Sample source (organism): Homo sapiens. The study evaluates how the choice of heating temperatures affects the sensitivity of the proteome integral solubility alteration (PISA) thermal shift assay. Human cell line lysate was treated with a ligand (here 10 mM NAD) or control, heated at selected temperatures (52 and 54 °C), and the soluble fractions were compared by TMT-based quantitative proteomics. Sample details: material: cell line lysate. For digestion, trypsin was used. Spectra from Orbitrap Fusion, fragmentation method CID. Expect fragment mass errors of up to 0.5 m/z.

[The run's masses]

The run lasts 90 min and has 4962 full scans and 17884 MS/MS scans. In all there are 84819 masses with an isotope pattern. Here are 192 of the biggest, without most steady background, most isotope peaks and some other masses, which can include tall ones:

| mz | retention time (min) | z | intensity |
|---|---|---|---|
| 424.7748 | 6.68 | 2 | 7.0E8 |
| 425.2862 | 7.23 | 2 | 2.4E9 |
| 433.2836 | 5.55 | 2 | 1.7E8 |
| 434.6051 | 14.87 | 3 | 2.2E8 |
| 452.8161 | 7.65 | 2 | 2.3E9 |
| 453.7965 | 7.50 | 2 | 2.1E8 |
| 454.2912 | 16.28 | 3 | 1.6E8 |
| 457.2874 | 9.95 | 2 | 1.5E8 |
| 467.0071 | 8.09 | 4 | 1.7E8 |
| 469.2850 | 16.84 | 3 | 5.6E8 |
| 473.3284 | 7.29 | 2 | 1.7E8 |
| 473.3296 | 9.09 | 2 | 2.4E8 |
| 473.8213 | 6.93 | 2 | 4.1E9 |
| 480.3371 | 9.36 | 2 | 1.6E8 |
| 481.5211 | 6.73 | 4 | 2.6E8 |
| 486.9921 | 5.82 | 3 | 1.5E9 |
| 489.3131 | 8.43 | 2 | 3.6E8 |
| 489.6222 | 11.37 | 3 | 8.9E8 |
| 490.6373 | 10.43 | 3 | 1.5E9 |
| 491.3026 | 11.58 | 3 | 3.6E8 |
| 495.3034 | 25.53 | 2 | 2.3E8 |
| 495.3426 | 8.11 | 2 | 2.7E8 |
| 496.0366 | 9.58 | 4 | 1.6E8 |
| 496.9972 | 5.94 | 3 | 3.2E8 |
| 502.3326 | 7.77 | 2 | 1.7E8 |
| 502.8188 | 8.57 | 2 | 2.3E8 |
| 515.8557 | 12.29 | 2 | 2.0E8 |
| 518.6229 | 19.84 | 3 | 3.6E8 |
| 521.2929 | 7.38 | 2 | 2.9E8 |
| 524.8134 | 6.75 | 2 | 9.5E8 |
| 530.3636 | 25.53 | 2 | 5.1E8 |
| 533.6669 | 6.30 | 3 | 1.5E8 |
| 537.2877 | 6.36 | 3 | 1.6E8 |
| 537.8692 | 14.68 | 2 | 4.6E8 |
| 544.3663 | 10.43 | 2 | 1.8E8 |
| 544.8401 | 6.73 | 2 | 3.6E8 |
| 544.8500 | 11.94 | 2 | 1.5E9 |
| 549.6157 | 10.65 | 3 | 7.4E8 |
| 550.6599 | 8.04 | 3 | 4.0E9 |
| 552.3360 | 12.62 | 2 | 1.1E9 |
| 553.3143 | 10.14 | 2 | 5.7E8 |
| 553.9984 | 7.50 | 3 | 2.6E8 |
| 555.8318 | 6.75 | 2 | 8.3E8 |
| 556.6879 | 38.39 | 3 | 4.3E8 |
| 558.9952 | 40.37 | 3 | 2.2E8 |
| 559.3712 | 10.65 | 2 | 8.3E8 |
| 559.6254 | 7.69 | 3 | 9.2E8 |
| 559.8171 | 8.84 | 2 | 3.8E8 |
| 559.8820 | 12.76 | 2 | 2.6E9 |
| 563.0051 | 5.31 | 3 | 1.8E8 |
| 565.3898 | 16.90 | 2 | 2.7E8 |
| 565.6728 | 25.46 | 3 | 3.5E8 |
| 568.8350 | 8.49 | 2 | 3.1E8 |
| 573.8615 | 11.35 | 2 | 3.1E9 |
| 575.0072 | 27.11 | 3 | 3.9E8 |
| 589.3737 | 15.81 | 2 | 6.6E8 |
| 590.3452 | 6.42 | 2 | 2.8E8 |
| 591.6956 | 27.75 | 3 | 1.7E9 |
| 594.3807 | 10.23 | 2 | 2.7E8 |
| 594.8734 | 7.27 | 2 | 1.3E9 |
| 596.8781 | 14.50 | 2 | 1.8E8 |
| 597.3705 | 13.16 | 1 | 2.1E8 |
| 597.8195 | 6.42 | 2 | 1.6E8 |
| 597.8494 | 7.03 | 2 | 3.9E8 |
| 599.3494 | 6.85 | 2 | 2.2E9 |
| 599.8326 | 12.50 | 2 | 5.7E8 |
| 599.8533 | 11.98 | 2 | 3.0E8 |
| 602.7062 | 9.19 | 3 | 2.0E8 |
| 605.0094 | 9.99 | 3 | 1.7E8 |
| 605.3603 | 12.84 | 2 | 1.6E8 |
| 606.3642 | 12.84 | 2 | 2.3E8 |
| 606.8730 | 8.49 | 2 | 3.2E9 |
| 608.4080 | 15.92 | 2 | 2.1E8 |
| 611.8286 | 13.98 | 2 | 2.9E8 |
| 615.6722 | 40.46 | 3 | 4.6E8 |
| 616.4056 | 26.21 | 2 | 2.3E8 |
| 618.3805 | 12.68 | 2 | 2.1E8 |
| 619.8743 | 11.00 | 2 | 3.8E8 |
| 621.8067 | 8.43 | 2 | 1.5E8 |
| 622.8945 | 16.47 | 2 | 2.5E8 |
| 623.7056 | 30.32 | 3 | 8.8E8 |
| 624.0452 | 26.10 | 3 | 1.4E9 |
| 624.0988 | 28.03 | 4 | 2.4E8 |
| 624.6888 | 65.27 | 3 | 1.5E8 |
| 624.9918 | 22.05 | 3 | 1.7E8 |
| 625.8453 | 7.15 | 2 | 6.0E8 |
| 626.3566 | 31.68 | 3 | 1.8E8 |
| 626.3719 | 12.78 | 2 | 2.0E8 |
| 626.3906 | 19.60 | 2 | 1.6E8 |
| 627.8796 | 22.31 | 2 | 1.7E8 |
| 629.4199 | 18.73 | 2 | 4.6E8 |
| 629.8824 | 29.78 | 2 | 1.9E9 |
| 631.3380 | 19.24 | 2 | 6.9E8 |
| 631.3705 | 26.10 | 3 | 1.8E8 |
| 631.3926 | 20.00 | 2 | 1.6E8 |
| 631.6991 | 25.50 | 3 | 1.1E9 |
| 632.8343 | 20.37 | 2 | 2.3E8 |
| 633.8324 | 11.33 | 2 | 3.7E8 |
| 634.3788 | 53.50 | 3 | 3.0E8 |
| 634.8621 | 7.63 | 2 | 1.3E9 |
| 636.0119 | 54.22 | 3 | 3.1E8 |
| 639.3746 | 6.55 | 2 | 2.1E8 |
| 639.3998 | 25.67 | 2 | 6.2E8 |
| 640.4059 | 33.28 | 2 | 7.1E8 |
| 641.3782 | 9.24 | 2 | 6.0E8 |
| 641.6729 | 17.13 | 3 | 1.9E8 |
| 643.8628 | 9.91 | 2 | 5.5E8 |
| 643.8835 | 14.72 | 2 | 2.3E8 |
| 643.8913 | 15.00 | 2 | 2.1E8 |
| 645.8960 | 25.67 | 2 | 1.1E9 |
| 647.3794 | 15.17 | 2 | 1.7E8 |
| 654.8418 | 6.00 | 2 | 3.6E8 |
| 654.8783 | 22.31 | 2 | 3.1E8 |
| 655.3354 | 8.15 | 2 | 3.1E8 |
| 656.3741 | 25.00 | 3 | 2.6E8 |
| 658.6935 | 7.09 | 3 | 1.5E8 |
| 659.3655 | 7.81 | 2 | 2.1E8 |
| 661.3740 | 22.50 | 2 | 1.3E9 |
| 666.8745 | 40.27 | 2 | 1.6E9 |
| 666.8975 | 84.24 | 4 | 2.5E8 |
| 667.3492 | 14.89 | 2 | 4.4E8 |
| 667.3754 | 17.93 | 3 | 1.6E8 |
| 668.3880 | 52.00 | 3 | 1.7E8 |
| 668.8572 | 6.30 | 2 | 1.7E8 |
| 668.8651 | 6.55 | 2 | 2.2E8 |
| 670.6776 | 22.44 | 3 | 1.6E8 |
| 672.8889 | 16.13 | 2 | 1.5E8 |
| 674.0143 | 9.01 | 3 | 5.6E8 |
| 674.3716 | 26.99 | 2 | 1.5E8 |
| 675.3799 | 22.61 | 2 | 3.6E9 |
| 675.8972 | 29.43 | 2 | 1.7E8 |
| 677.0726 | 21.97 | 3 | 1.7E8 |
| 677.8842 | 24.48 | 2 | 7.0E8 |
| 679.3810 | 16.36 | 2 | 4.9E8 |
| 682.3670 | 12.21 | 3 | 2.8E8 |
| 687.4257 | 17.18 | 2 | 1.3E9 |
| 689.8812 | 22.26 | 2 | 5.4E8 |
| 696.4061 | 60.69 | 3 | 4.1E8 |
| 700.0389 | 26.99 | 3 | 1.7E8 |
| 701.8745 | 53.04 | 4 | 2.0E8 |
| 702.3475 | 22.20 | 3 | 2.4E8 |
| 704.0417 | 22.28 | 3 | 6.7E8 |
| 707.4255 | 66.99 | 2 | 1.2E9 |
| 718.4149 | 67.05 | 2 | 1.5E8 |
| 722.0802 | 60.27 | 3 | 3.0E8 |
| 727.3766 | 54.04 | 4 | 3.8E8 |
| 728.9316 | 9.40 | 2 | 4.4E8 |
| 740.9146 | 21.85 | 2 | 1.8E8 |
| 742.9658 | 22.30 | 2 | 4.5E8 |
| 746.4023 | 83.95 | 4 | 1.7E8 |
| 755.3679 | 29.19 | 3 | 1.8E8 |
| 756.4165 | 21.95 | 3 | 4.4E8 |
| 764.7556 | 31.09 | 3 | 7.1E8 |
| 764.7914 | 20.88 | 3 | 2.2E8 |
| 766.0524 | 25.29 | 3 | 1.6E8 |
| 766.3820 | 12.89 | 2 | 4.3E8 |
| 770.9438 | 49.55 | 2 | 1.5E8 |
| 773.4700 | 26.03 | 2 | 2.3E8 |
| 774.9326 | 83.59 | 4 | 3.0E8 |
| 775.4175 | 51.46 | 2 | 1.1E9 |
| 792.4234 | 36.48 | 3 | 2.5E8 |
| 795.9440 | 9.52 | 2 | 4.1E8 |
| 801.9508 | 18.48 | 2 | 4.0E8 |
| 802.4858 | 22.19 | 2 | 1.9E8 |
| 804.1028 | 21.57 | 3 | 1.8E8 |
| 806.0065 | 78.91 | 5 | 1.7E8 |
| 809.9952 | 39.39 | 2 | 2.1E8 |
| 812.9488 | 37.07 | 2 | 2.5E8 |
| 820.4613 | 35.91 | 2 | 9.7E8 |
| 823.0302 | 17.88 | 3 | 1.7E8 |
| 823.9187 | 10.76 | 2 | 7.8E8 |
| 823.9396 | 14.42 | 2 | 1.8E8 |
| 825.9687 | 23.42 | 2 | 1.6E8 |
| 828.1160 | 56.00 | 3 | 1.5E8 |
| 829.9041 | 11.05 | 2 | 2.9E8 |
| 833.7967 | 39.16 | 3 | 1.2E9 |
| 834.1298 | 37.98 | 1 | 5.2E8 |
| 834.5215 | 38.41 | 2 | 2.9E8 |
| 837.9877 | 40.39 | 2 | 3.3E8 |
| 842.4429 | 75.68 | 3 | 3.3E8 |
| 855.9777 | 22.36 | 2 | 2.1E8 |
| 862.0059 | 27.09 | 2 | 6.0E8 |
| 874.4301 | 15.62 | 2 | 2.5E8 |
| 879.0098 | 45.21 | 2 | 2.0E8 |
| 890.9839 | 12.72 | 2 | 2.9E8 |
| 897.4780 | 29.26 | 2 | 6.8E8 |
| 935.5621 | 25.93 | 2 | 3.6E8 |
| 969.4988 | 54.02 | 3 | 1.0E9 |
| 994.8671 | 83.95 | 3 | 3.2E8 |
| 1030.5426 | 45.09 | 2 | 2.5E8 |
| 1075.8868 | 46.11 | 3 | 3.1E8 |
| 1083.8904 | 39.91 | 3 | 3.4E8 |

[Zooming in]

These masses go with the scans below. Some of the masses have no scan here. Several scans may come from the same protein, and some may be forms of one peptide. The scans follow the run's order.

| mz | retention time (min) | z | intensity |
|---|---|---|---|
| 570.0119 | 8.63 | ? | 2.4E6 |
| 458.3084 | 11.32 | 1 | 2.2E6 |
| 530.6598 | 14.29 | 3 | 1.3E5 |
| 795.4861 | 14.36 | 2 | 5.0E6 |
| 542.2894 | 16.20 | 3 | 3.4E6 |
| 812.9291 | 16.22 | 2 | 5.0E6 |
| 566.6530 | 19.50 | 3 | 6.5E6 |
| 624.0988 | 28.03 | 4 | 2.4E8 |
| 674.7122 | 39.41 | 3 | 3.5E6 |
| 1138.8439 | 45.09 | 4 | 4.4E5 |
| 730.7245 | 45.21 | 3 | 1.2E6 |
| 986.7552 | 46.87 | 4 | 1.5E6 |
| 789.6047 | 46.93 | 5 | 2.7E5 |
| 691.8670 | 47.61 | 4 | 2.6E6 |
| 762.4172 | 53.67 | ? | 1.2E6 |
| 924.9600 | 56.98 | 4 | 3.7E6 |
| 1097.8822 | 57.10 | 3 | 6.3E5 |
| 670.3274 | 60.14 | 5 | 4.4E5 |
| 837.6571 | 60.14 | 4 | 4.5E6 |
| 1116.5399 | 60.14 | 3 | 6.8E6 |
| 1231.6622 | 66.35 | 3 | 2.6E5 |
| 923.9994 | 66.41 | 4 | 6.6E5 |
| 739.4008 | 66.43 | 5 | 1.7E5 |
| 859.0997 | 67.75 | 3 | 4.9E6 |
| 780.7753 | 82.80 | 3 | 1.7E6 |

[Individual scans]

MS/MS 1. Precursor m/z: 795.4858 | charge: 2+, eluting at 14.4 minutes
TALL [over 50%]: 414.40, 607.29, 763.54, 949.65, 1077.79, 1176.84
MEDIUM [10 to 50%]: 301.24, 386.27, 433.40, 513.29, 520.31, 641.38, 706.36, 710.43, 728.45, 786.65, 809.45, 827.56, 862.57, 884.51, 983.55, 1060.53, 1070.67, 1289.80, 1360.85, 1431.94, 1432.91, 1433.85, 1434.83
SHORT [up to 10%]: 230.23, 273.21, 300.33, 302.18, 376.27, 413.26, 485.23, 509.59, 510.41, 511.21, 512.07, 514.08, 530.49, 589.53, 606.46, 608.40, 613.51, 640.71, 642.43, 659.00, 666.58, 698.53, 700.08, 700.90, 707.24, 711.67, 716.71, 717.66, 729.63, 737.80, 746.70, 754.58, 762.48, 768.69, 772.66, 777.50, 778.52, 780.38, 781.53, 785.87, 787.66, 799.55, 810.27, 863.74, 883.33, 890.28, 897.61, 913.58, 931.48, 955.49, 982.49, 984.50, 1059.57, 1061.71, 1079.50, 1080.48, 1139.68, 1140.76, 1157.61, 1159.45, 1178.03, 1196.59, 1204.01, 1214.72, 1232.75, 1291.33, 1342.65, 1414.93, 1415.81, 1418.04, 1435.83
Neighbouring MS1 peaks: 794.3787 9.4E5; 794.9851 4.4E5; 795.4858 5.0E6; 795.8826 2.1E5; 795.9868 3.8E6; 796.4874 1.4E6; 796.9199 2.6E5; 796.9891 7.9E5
Shortlist:
* (tmt)-AIVQSVGVSSGK(tmt) 99%
From: Apoptosis-inducing factor 1, mitochondrial (AIFM1, O95831)
Explained peaks:
y6 763.54
y8 949.65
y10 1176.84
y4 607.29
y9 1077.79
b2 414.40
b4 641.38
b8 983.55
b3 513.29
b5 728.45
b6 827.56
b7 884.51
precursor-H2O++ 786.65
b1 301.24
y7 862.57
y11 1289.80
b6-H2O 809.45
y3 520.31
y9-NH3 1060.53
y5 706.36
b5-H2O 710.43
a2 386.27
y2 433.40
b9 1070.67
a1 273.21
y1 376.27
a4 613.51
y9-H2O 1059.57
y10 isotope 1178.03
y9-NH3 isotope 1061.71
b10-H2O 1139.68
y8-H2O 931.48
b11 1214.72
b4 isotope 642.43
b6-H2O isotope 810.27
b10 1157.61
b11-H2O 1196.59
b8 isotope 984.50
y4 isotope 608.40
y7 isotope 863.74
a6 799.55
b5 isotope 729.63
y5 isotope 707.24

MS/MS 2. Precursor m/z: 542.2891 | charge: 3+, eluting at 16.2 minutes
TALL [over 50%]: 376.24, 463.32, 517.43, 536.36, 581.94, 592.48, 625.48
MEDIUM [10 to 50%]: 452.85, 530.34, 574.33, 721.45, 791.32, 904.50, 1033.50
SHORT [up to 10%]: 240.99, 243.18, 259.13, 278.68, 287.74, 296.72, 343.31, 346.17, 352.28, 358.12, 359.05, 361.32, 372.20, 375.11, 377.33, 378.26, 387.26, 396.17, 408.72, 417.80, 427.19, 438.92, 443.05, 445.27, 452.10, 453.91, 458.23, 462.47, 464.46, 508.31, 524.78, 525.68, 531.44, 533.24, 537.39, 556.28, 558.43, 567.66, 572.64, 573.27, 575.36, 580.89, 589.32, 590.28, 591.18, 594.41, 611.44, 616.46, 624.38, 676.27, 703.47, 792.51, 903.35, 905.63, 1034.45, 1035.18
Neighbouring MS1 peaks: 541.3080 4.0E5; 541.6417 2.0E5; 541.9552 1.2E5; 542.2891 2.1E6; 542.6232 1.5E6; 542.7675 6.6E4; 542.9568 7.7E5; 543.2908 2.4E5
Shortlist:
* (tmt)-EVMSDLEESK(tmt) 99%
From: AMP deaminase 2 (AMPD2, Q01433)
Explained peaks:
b9++ 625.48
b7++ 517.43
b8++ 581.94
precursor-H2O+++ 536.36
y1 376.24
y2 463.32
y3 592.48
b6++ 452.85
b6 904.50
b5 791.32
b7 1033.50
y4 721.45
y3-H2O 574.33
b6 isotope 905.63
y4++ 361.32
y3++ 296.72
b3 589.32
y4-H2O 703.47
b5 isotope 792.51
y1 isotope 377.33
b9-H2O++ 616.46
y2 isotope 464.46
y2-H2O 445.27
b7-H2O++ 508.31
b7 isotope 1034.45
b4 676.27
b2 458.23
b3 isotope 590.28

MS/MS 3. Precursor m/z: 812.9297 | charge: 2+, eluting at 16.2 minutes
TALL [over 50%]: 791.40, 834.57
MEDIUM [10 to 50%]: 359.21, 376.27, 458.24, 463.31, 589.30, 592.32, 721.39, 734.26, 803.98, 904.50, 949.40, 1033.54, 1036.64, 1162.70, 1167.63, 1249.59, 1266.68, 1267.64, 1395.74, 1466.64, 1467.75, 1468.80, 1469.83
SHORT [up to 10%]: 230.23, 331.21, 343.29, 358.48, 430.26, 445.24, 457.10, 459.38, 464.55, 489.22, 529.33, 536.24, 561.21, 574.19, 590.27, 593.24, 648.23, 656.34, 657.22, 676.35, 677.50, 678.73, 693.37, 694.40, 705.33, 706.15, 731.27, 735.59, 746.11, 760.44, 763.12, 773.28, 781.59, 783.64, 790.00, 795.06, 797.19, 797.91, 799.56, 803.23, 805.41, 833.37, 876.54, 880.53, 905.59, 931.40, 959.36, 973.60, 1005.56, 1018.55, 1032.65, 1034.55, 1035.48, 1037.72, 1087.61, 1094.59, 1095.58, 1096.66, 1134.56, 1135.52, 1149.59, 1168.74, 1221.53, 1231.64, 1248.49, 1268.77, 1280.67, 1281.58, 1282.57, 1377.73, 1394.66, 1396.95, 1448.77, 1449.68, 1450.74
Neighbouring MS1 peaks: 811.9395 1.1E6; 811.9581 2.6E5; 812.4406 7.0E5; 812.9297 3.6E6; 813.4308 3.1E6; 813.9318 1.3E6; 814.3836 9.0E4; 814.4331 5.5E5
Same neutral mass as scan 2, at another charge and at about the same time. The peaks in common include scan 2's b4, b5, b6, b7, y1, y2, y3 and y4.
Shortlist:
* (tmt)-EVMSDLEESK(tmt) 99%
From: AMP deaminase 2 (AMPD2, Q01433)
Explained peaks:
b5 791.40
y5 834.57
b8 1162.70
y8 1167.63
y2 463.31
precursor-H2O++ 803.98
y7 1036.64
b2 458.24
b1 359.21
y3 592.32
b7 1033.54
y9 1266.68
y4 721.39
b3 589.30
b6 904.50
b9 1249.59
y1 376.27
y6 949.40
y9 isotope 1267.64
a1 331.21
b4 676.35
a2 430.26
y8 isotope 1168.74
a8 1134.56
y7 isotope 1037.72
a7 1005.56
b7 isotope 1034.55
b9-H2O 1231.64
y3 isotope 593.24
b2 isotope 459.38
b3 isotope 590.27
b4 isotope 677.50
b6 isotope 905.59

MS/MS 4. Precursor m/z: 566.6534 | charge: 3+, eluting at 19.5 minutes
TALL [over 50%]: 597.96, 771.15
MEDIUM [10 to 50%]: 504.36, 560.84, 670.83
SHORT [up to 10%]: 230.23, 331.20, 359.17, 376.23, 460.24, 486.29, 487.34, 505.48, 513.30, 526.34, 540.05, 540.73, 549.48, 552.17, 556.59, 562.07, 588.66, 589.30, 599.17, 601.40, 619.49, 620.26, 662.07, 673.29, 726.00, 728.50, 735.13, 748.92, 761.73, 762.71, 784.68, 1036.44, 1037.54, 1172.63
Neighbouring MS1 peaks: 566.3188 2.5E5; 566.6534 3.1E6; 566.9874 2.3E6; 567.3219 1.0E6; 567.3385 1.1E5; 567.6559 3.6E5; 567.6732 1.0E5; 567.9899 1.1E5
Shortlist: no peptide assigned

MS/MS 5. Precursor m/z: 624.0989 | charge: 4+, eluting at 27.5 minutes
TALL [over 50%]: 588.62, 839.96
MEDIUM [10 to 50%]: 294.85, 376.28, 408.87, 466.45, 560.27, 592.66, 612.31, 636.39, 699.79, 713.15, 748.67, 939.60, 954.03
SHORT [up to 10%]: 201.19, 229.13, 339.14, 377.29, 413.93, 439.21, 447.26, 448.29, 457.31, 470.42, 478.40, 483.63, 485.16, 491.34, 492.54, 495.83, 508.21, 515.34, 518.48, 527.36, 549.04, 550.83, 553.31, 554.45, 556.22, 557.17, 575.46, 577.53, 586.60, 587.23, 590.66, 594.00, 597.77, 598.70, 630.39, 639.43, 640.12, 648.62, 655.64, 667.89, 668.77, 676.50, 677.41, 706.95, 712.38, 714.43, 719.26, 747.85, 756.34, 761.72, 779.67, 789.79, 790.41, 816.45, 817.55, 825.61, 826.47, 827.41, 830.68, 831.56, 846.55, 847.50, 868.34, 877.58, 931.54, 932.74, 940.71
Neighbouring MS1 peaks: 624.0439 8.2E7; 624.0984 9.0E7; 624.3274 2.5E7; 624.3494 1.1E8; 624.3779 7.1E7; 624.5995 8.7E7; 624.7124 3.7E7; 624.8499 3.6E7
Shortlist:
* (tmt)-SVVLMSHLGRPDGVPMPDK(tmt) 85%
From: Phosphoglycerate kinase 1 (PGK1, P00558)
Explained peaks:
b14++ 839.96
y3 588.62
b14+++ 560.27
y9++ or b15+++ 592.66
b16+++ 636.39
y3++ 294.85
y1 376.28
y11++ 699.79
y5++ 408.87
y2 491.34
y5 816.45
b12++ 761.72
y1 isotope 377.29
y5 isotope 817.55
y4 719.26

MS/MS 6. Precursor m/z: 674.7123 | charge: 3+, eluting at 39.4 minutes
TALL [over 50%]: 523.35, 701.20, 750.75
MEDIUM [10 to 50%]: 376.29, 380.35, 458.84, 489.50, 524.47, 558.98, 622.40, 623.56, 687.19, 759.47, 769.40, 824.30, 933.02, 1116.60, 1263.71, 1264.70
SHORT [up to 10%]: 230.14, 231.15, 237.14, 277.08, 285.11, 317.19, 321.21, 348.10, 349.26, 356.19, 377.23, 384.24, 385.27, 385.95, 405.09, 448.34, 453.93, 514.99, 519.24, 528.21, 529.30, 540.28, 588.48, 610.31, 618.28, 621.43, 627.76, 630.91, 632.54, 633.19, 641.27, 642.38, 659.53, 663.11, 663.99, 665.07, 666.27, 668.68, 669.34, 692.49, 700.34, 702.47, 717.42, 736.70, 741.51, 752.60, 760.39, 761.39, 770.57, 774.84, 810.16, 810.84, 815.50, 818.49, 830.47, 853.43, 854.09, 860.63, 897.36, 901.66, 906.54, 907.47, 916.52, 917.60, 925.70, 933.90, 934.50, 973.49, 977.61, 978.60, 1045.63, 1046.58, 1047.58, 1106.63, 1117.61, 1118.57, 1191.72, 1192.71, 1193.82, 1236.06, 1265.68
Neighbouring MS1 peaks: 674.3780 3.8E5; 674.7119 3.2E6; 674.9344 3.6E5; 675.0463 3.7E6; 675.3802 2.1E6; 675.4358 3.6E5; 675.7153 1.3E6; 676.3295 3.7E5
Shortlist:
* (tmt)-SPNIQFEAFHVFK(tmt) 99%
From: Calcium-binding protein 39-like (CAB39L, Q9H9S4)
Explained peaks:
y2 523.35
b10++ 701.20
b11++ 750.75
y3 622.40
y4 759.47
y2 isotope 524.47
b9 1263.71
b5 769.40
y4++ 380.35
y3 isotope 623.56
y1 376.29
b9 isotope 1264.70
b6++ 458.84
b12++ 824.30
b8++ 558.98
y6++ 489.50
b8 1116.60
b5 isotope 770.57
b8 isotope 1117.61
y4 isotope 760.39
y5 906.54
b7 1045.63
b3 528.21
y1 isotope 377.23
b7 isotope 1046.58
y5 isotope 907.47
y12++ 853.43
b6 916.52
y6 977.61
b1 317.19
y6 isotope 978.60
b3 isotope 529.30
b6 isotope 917.60
y7 1106.63

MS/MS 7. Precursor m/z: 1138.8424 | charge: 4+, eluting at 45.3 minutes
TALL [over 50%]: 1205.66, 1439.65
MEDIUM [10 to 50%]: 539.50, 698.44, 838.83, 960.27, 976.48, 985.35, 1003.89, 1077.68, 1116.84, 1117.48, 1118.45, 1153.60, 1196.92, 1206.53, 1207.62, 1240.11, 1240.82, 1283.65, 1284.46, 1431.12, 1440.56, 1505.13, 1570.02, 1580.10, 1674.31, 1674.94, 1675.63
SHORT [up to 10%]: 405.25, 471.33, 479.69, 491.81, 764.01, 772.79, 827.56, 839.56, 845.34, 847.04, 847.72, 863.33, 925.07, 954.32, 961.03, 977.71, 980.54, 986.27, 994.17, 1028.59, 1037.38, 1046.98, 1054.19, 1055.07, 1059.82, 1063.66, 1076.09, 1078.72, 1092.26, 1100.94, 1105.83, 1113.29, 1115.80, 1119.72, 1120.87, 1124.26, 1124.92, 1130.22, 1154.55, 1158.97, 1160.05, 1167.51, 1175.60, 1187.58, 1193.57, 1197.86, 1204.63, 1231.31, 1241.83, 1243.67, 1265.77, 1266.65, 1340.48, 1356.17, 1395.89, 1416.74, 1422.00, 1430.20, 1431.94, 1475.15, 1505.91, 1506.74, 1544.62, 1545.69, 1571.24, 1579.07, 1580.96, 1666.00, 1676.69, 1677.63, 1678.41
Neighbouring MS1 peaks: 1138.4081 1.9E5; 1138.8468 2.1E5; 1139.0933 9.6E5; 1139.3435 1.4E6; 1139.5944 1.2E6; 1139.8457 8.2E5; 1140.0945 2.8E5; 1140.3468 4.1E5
Shortlist:
* (tmt)-SSSPTSSLTQPIEMPTLSSSPTEERPTVGPGQQDNPLLK(tmt) 90%
From: Lysine-specific demethylase 3B (KDM3B, Q7LBC6)
Explained peaks:
y25++ 1439.65
b10 1205.66
b14 1675.63
y19++ 1153.60
y20++ 1196.92
b10 isotope 1206.53
y25+++ 960.27
y29+++ 1116.84
y29++ 1674.31
b8 976.48
y11++ 698.44
b25++ 1431.12
y26++ 1505.13
y26+++ 1003.89
y22++ 1283.65
y21++ 1240.11
b9 1077.68
b9++ 539.50
b14 isotope 1676.69
y23++ 1340.48
b7 863.33
y11 1395.89
y2-H2O 471.33
b13 1544.62
b9 isotope 1078.72

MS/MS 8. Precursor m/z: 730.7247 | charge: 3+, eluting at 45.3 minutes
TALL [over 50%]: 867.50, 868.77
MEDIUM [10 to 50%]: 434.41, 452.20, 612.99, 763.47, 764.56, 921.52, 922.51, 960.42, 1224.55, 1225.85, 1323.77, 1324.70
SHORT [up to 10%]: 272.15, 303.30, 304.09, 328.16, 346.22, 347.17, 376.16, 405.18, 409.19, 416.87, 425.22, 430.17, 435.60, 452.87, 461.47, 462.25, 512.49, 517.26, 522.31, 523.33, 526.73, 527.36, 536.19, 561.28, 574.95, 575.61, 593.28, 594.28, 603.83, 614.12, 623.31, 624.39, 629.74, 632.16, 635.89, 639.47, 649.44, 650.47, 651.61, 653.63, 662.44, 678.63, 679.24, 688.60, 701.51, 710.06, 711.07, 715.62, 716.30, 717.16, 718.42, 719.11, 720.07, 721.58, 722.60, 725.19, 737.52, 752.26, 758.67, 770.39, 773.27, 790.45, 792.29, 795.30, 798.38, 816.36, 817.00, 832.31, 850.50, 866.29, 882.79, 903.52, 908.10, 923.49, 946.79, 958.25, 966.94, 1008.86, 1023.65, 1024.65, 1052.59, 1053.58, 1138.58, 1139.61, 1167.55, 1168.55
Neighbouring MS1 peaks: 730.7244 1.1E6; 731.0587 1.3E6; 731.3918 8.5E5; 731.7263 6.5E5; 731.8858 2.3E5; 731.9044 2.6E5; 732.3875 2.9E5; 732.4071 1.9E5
Shortlist:
* (tmt)-SLYGISAMDGVPFTLHPR 99%
From: Multivesicular body subunit 12A (MVB12A, Q96EY5)
Explained peaks:
y7 867.50
y7++ 434.41
b5 763.47
b16++ 960.42
b11 1323.77
b10 1224.55
b11 isotope 1324.70
b10++ 612.99
b5 isotope 764.56
b7 921.52
y9++ 512.49
y2 272.15
y5 623.31
b6 850.50
y3 409.19
b9 1167.55
b4 650.47
b3 593.28
b9 isotope 1168.55
y6 770.39
y9 1023.65
b8 1052.59
y5 isotope 624.39
y10 1138.58
b7-H2O 903.52
b4 isotope 651.61
y9 isotope 1024.65
y4 522.31
b8 isotope 1053.58
b3 isotope 594.28

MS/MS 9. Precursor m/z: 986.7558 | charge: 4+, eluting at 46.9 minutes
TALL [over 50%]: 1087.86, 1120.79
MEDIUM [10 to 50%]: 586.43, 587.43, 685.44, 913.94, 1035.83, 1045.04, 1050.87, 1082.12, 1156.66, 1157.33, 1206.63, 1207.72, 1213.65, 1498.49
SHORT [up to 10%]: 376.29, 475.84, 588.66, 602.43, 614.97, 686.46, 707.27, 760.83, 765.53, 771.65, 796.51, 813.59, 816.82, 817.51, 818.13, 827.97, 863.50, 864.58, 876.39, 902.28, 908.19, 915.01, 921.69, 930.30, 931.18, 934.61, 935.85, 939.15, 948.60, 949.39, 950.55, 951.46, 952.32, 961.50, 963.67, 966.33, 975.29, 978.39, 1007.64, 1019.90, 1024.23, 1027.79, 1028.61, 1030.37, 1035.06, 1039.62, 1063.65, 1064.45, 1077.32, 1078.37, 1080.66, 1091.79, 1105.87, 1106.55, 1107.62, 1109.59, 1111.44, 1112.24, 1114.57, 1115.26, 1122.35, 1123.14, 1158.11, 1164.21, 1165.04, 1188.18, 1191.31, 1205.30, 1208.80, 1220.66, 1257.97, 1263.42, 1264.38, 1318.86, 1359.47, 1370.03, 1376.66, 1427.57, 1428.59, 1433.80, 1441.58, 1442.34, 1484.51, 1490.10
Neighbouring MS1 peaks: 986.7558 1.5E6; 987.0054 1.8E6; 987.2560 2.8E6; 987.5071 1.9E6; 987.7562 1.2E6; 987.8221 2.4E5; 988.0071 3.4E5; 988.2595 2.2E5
Shortlist:
* (tmt)-GQYQGLSQDPNSLSNLDQDLPNNMIHQVPIK(tmt) + a sodium ion in place of a proton (+21.982 Da) (site open) 90%
From: UDP-glucose:glycoprotein glucosyltransferase 1 (UGGT1, Q9NYU2)
Explained peaks:
y17++ 1120.79
b18++ 1087.86
y3 586.43
y22+++ 913.94
b9 1206.63
b9 isotope 1207.72
y4 685.44
y3 isotope 587.43
b19++ 1156.66
y6 950.55
y1 376.29
y5 813.59
y4 isotope 686.46
y6 isotope 951.46
b7 963.67
b6 876.39
y5-NH3 796.51
y19++ 1220.66
y18++ 1164.21

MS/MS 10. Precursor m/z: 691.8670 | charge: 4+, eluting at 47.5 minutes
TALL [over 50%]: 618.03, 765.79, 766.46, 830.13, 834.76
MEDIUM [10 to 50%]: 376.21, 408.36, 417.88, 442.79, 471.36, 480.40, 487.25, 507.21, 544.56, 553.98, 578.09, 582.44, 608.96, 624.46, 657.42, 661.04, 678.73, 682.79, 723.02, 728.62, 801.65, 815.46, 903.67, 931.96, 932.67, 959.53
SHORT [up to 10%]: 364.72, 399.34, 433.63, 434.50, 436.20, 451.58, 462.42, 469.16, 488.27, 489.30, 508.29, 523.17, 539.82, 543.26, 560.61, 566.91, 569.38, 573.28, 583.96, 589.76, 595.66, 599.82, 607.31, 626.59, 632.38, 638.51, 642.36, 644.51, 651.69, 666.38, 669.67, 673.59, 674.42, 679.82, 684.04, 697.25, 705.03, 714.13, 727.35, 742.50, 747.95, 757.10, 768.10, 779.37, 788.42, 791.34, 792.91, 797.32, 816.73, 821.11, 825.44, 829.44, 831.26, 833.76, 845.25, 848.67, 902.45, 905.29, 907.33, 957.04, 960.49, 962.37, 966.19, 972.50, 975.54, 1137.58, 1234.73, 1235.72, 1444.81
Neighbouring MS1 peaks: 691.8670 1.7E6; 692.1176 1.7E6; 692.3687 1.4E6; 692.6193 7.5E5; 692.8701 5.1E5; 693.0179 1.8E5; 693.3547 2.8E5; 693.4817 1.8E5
Shortlist:
* (tmt)-NSILASSGFGAPLPSSSQPLTFGSGR 99%
From: Lysine-specific demethylase 3B (KDM3B, Q7LBC6)
Explained peaks:
y17++ 830.13
y8 834.76
y15++ 765.79
b11++ 618.03
y18++ 903.67
b9++ 553.98
y16++ 801.65
b10++ 582.44
b5 728.62
b4 657.42
y13++ 661.04
b13++ 723.02
b8 959.53
y19++ 931.96
y8++ 417.88
b3 544.56
b6 815.46
b6++ 408.36
y6 624.46
b8++ 480.40
y4 376.21
b13-H2O++ 714.13
y5 523.17
b11 1234.73
b8 isotope 960.49
b13 1444.81
y20++ 975.54
b11 isotope 1235.72

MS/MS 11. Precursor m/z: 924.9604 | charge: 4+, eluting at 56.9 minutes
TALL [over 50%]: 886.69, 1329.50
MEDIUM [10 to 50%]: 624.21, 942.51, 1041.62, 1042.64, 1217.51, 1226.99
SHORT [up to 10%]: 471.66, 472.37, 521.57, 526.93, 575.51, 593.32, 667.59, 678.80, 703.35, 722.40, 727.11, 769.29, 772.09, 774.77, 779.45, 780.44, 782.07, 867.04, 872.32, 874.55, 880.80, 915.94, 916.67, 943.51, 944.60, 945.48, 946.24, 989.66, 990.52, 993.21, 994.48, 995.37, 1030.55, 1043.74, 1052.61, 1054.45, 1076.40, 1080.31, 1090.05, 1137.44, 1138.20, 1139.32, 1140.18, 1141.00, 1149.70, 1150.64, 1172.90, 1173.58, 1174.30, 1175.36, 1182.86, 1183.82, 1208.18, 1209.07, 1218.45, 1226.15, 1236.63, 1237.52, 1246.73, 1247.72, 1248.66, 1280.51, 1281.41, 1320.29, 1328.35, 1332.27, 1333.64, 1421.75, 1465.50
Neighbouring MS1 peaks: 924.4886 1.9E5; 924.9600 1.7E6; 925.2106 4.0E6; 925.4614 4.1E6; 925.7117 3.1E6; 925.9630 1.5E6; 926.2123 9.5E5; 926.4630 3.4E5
Shortlist:
* (tmt)-SYIEGYVPSQADVAVFEAVSSPPPADLC(cam)HALR + a sodium ion in place of a proton (+21.982 Da) (site open) 90%
From: Elongation factor 1-beta (EEF1B2, P24534)
Explained peaks:
b7 1041.62
b7 isotope 1042.64
b6 942.51
b21-H2O++ or b21-NH3++ 1217.51
y11 1246.73
b5 779.45
b6 isotope 943.51
y11 isotope 1247.72
b21++ 1226.15
y22++ 1172.90
b19++ 1139.32
b4 722.40
b20-H2O++ 1173.58
b5 isotope 780.44
y10 1149.70

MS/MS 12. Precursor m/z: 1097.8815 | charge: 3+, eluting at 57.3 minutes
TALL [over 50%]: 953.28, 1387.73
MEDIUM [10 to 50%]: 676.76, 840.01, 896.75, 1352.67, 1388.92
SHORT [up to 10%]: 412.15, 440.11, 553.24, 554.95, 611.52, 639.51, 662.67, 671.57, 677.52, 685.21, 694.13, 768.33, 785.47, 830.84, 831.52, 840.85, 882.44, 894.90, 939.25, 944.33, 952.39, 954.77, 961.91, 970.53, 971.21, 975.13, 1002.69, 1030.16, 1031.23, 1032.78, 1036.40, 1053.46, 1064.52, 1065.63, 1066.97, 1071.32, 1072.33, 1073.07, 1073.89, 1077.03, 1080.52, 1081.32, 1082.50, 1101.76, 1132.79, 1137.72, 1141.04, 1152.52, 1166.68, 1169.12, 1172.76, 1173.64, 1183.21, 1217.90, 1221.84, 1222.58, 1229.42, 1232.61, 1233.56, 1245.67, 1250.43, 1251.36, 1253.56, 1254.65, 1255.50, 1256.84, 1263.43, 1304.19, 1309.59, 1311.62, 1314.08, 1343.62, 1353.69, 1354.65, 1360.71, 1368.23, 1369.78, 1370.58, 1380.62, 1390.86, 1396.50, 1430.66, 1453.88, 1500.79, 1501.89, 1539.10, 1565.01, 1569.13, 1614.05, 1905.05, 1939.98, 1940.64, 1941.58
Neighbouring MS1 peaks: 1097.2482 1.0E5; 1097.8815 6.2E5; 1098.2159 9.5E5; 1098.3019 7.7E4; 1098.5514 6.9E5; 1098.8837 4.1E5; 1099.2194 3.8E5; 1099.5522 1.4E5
Shortlist:
* (tmt)-GQSHEPENLMPTQIIPGTALYNIGDMVH 99%
From: Lysine-specific demethylase 3B (KDM3B, Q7LBC6)
Explained peaks:
b15++ 953.28
y13 1387.73
b14++ 896.75
y13 isotope 1388.92
b10 1352.67
b13++ 840.01
b10++ 676.76
y14 1500.79
b10 isotope 1353.69
y14 isotope 1501.89
b5 or y7-NH3 768.33
y18++ 970.53
b20++ 1172.76
b15 1905.05
b24++ 1396.50
y13-H2O 1369.78
b25++ 1453.88
y13-H2O isotope 1370.58
b4 639.51
y7 785.47
y18 1939.98

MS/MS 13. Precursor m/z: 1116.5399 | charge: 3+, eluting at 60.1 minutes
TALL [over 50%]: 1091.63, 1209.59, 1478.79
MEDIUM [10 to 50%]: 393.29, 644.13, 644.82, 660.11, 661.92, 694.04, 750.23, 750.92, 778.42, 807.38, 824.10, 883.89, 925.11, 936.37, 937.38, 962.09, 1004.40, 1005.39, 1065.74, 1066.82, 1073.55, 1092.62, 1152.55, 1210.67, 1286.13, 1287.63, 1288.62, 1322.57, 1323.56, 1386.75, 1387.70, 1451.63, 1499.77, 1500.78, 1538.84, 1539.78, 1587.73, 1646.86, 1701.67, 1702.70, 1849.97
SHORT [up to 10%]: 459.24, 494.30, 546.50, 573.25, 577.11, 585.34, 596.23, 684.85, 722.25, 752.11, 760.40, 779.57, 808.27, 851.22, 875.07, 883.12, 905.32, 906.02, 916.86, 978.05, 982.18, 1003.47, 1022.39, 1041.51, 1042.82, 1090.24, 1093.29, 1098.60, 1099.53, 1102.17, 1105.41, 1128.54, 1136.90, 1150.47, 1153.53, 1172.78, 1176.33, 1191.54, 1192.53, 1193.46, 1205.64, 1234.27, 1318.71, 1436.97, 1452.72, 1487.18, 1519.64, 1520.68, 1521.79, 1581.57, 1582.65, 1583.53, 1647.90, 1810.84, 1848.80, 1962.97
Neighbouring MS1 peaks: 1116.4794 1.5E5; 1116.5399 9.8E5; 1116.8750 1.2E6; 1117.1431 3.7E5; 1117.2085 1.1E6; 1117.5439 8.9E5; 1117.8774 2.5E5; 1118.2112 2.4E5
Shortlist:
* (tmt)-YPSSNPESPVVIFYSEIGSEEFSNFHR 99%
From: UDP-glucose:glycoprotein glucosyltransferase 1 (UGGT1, Q9NYU2)
Explained peaks:
y10 1209.59
b8 1091.63
b11++ 694.04
b5 778.42
b11 1386.75
b12 1499.77
y10 isotope 1210.67
y13 1538.84
b7 or b16-H2O++ 1004.40
y9 1152.55
b10 1287.63
y11 1322.57
b12 isotope 1500.78
b13++ 824.10
y6 807.38
b11 isotope 1387.70
b26++ 1587.73
b8 isotope 1092.62
y13 isotope 1539.78
y7 936.37
b13 1646.86
b8-H2O 1073.55
y14 1701.67
y11 isotope 1323.56
y7 isotope 937.38
y15 isotope 1849.97
y12 1451.63
b1 393.29
b10 isotope 1288.62
y11++ 661.92
y15++ 925.11
b13 isotope 1647.90
y12 isotope 1452.72
b8++ 546.50
y20++ 1172.78
y15 1848.80
b5 isotope 779.57
y6 isotope 808.27
y10-NH3 1192.53
y9 isotope 1153.53
y10-H2O 1191.54
y4 573.25
b18++ 1098.60
b5-H2O 760.40
y13-H2O 1520.68
y3 459.24
y13-H2O isotope 1521.79
y10-NH3 isotope 1193.46

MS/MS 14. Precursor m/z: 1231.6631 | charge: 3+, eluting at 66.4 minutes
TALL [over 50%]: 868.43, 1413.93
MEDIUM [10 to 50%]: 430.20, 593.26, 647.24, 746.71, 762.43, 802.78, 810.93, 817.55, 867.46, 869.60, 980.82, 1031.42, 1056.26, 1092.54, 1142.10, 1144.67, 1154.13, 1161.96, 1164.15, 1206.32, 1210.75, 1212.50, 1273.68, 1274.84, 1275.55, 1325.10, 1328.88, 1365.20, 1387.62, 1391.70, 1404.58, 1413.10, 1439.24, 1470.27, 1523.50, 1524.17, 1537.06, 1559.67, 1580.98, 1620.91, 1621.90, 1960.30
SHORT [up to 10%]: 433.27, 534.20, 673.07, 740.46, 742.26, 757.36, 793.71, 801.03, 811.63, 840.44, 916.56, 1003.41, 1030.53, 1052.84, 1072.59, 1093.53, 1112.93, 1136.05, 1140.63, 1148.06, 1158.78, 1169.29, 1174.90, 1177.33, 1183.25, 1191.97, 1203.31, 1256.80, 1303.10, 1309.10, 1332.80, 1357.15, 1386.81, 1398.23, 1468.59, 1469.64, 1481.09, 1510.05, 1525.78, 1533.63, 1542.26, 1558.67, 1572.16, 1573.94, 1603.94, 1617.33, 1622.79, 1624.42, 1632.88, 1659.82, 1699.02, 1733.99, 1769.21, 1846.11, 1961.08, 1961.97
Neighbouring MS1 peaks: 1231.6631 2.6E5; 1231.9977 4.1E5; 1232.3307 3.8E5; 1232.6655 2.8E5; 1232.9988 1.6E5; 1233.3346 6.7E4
Shortlist:
* (tmt)-SIYFQPPSFYVSAQDLPHIENGGVAVLTGK(tmt) 99%
From: Apoptosis-inducing factor 1, mitochondrial (AIFM1, O95831)
Explained peaks:
b5 868.43
b28-H2O++ 1621.90
y14 1620.91
b5 isotope 869.60
y14++ 810.93
y11 1273.68
b18++ 1154.13
y10 1144.67
y25++ 1413.10
y11 isotope 1274.84
y6 817.55
y15++ 867.46
b3 593.26
b2 430.20
y24++ 1365.20
y13++ 762.43
b19++ 1210.75
b11 isotope 1559.67
y12 isotope 1387.62
y2 433.27
y12 1386.81
b11 1558.67
y9 1030.53
y3 534.20
a5 840.44
y15 1733.99
b4 740.46
y14-NH3 1603.94
y7 916.56
b29++ 1659.82

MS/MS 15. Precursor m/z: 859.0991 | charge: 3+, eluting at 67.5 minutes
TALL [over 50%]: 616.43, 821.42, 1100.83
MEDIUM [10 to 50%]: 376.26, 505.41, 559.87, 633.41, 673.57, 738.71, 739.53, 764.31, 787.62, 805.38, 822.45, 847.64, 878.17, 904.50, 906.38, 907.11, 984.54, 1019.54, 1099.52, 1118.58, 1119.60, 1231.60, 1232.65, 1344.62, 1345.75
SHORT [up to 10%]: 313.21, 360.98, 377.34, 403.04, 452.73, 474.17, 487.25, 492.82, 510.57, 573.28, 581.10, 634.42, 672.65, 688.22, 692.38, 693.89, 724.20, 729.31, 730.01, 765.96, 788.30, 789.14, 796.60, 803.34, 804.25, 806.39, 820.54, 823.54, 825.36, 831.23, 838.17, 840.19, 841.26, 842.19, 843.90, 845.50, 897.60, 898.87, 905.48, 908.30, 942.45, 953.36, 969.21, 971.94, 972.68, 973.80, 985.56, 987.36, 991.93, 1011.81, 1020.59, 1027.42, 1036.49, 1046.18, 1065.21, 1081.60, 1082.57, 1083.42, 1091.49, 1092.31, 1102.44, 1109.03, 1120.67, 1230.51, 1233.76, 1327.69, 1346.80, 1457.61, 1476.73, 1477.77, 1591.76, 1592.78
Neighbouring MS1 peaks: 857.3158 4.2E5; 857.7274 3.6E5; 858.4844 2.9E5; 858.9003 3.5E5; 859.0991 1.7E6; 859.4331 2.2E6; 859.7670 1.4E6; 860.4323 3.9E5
Shortlist:
* (tmt)-AEDFIVDVINMDYGMQEK(tmt) 99%
From: Deoxynucleoside triphosphate triphosphohydrolase SAMHD1 (SAMHD1, Q9Y3Z3)
Explained peaks:
b17++ 1100.83
b9++ 616.43
y5 821.42
b8++ 559.87
y2 505.41
b9 1231.60
b8 1118.58
b11++ 738.71
y7 1099.52
y3 633.41
y1 376.26
b9 isotope 1232.65
b14++ 906.38
y6 984.54
b13++ 878.17
b6 904.50
b7 1019.54
b10 1345.75
b5 805.38
y5 isotope 822.45
b8 isotope 1119.60
y4 764.31
b10++ 673.57
y9 1344.62
b12-H2O++ 787.62
b7 isotope 1020.59
y6 isotope 985.56
b15++ 971.94
y8 1230.51
y3 isotope 634.42
b12 1591.76
b4 692.38
y1 isotope 377.34
b5 isotope 806.39
b12 isotope 1592.78
b6 isotope 905.48
b11 1476.73
b10 isotope 1346.80
y10++ 729.31
y7-H2O 1081.60
y14++ 942.45
y10 1457.61
y2-H2O 487.25

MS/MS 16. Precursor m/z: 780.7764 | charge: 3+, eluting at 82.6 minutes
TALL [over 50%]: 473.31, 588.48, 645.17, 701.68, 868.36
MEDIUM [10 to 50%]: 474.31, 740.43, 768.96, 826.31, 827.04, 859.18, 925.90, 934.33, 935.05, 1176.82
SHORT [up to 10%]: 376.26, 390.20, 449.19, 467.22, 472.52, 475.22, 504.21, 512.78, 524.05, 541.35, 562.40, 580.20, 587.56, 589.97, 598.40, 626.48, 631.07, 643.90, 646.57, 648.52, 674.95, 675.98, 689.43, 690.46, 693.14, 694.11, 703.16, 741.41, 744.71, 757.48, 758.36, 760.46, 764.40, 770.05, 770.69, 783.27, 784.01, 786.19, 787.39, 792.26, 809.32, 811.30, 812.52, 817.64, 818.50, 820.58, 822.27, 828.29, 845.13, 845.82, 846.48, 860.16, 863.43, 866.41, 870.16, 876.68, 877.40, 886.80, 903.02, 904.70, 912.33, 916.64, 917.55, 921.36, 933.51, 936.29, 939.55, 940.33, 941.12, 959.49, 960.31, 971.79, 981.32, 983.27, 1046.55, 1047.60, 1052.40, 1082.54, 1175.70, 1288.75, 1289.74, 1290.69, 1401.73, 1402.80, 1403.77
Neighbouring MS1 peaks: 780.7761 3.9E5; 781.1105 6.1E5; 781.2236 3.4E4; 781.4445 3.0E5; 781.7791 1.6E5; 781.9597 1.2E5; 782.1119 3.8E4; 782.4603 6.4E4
Shortlist:
* (tmt)-LTDNIFLEILYSTDPK(tmt) 99%
From: Deoxynucleoside triphosphate triphosphohydrolase SAMHD1 (SAMHD1, Q9Y3Z3)
Explained peaks:
y2 473.31
b10++ 701.68
b9++ 645.17
b13-H2O++ 868.36
y3 or b8++ 588.48
y11-H2O++ 768.96
y2 isotope 474.31
b14-H2O++ or b14-NH3++ 925.90
b12++ or y12-NH3++ 826.31
b14++ 934.33
y4 689.43
b8 1175.70
y6 939.55
b9 1288.75
b9 isotope 1289.74
b6 933.51
b7 1046.55
y4 isotope 690.46
y1 376.26
b3-H2O 541.35
b7 isotope 1047.60

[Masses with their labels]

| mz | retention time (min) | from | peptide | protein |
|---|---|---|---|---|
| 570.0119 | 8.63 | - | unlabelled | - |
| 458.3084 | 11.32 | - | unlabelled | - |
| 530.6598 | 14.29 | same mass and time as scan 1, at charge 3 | (tmt)-AIVQSVGVSSGK(tmt) | AIFM1 |
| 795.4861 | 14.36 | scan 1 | (tmt)-AIVQSVGVSSGK(tmt) | AIFM1 |
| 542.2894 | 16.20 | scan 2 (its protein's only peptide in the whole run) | (tmt)-EVMSDLEESK(tmt) | AMPD2 (rests on one peptide) |
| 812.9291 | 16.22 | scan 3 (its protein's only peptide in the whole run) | (tmt)-EVMSDLEESK(tmt) | AMPD2 (rests on one peptide) |
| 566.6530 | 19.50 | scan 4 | unlabelled | - |
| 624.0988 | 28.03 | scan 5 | (tmt)-SVVLMSHLGRPDGVPMPDK(tmt) | PGK1 |
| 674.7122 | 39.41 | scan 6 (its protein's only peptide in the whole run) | (tmt)-SPNIQFEAFHVFK(tmt) | CAB39L (rests on one peptide) |
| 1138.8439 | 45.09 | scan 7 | (tmt)-SSSPTSSLTQPIEMPTLSSSPTEERPTVGPGQQDNPLLK(tmt) | KDM3B |
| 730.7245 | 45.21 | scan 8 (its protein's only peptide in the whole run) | (tmt)-SLYGISAMDGVPFTLHPR | MVB12A (rests on one peptide) |
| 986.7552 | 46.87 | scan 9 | (tmt)-GQYQGLSQDPNSLSNLDQDLPNNMIHQVPIK(tmt) with a sodium ion in place of a proton (+21.982 Da); the site is not settled | UGGT1 |
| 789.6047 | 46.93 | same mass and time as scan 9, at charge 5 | (tmt)-GQYQGLSQDPNSLSNLDQDLPNNMIHQVPIK(tmt) plus a sodium ion in place of a proton (+21.982 Da), site not determined | UGGT1 |
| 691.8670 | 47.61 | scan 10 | (tmt)-NSILASSGFGAPLPSSSQPLTFGSGR | KDM3B |
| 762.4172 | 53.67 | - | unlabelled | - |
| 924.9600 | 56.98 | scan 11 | (tmt)-SYIEGYVPSQADVAVFEAVSSPPPADLC(cam)HALR with a sodium ion in place of a proton (+21.982 Da); the site is not settled | EEF1B2 |
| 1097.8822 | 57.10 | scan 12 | (tmt)-GQSHEPENLMPTQIIPGTALYNIGDMVH | KDM3B |
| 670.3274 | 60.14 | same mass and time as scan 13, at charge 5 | (tmt)-YPSSNPESPVVIFYSEIGSEEFSNFHR | UGGT1 |
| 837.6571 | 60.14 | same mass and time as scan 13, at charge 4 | (tmt)-YPSSNPESPVVIFYSEIGSEEFSNFHR | UGGT1 |
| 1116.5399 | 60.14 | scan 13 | (tmt)-YPSSNPESPVVIFYSEIGSEEFSNFHR | UGGT1 |
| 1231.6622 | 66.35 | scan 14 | (tmt)-SIYFQPPSFYVSAQDLPHIENGGVAVLTGK(tmt) | AIFM1 |
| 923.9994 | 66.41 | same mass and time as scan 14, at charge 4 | (tmt)-SIYFQPPSFYVSAQDLPHIENGGVAVLTGK(tmt) | AIFM1 |
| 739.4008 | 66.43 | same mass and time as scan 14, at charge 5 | (tmt)-SIYFQPPSFYVSAQDLPHIENGGVAVLTGK(tmt) | AIFM1 |
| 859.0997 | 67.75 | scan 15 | (tmt)-AEDFIVDVINMDYGMQEK(tmt) | SAMHD1 |
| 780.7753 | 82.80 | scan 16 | (tmt)-LTDNIFLEILYSTDPK(tmt) | SAMHD1 |

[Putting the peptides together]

- Scans 1 and 14: 2 peptides of Apoptosis-inducing factor 1, mitochondrial (AIFM1, O95831). These scans cover residues 202-231 and 367-378 of its 613 residues.
- Scans 7, 10 and 12: 3 peptides of Lysine-specific demethylase 3B (KDM3B, Q7LBC6). These scans cover residues 464-489, 725-763 and 1085-1112 of its 1761 residues.
- Scans 9 and 13: 2 peptides of UDP-glucose:glycoprotein glucosyltransferase 1 (UGGT1, Q9NYU2). These scans cover residues 186-212 and 1436-1466 of its 1555 residues.
- Scans 15 and 16: 2 peptides of Deoxynucleoside triphosphate triphosphohydrolase SAMHD1 (SAMHD1, Q9Y3Z3). These scans cover residues 422-437 and 495-512 of its 626 residues.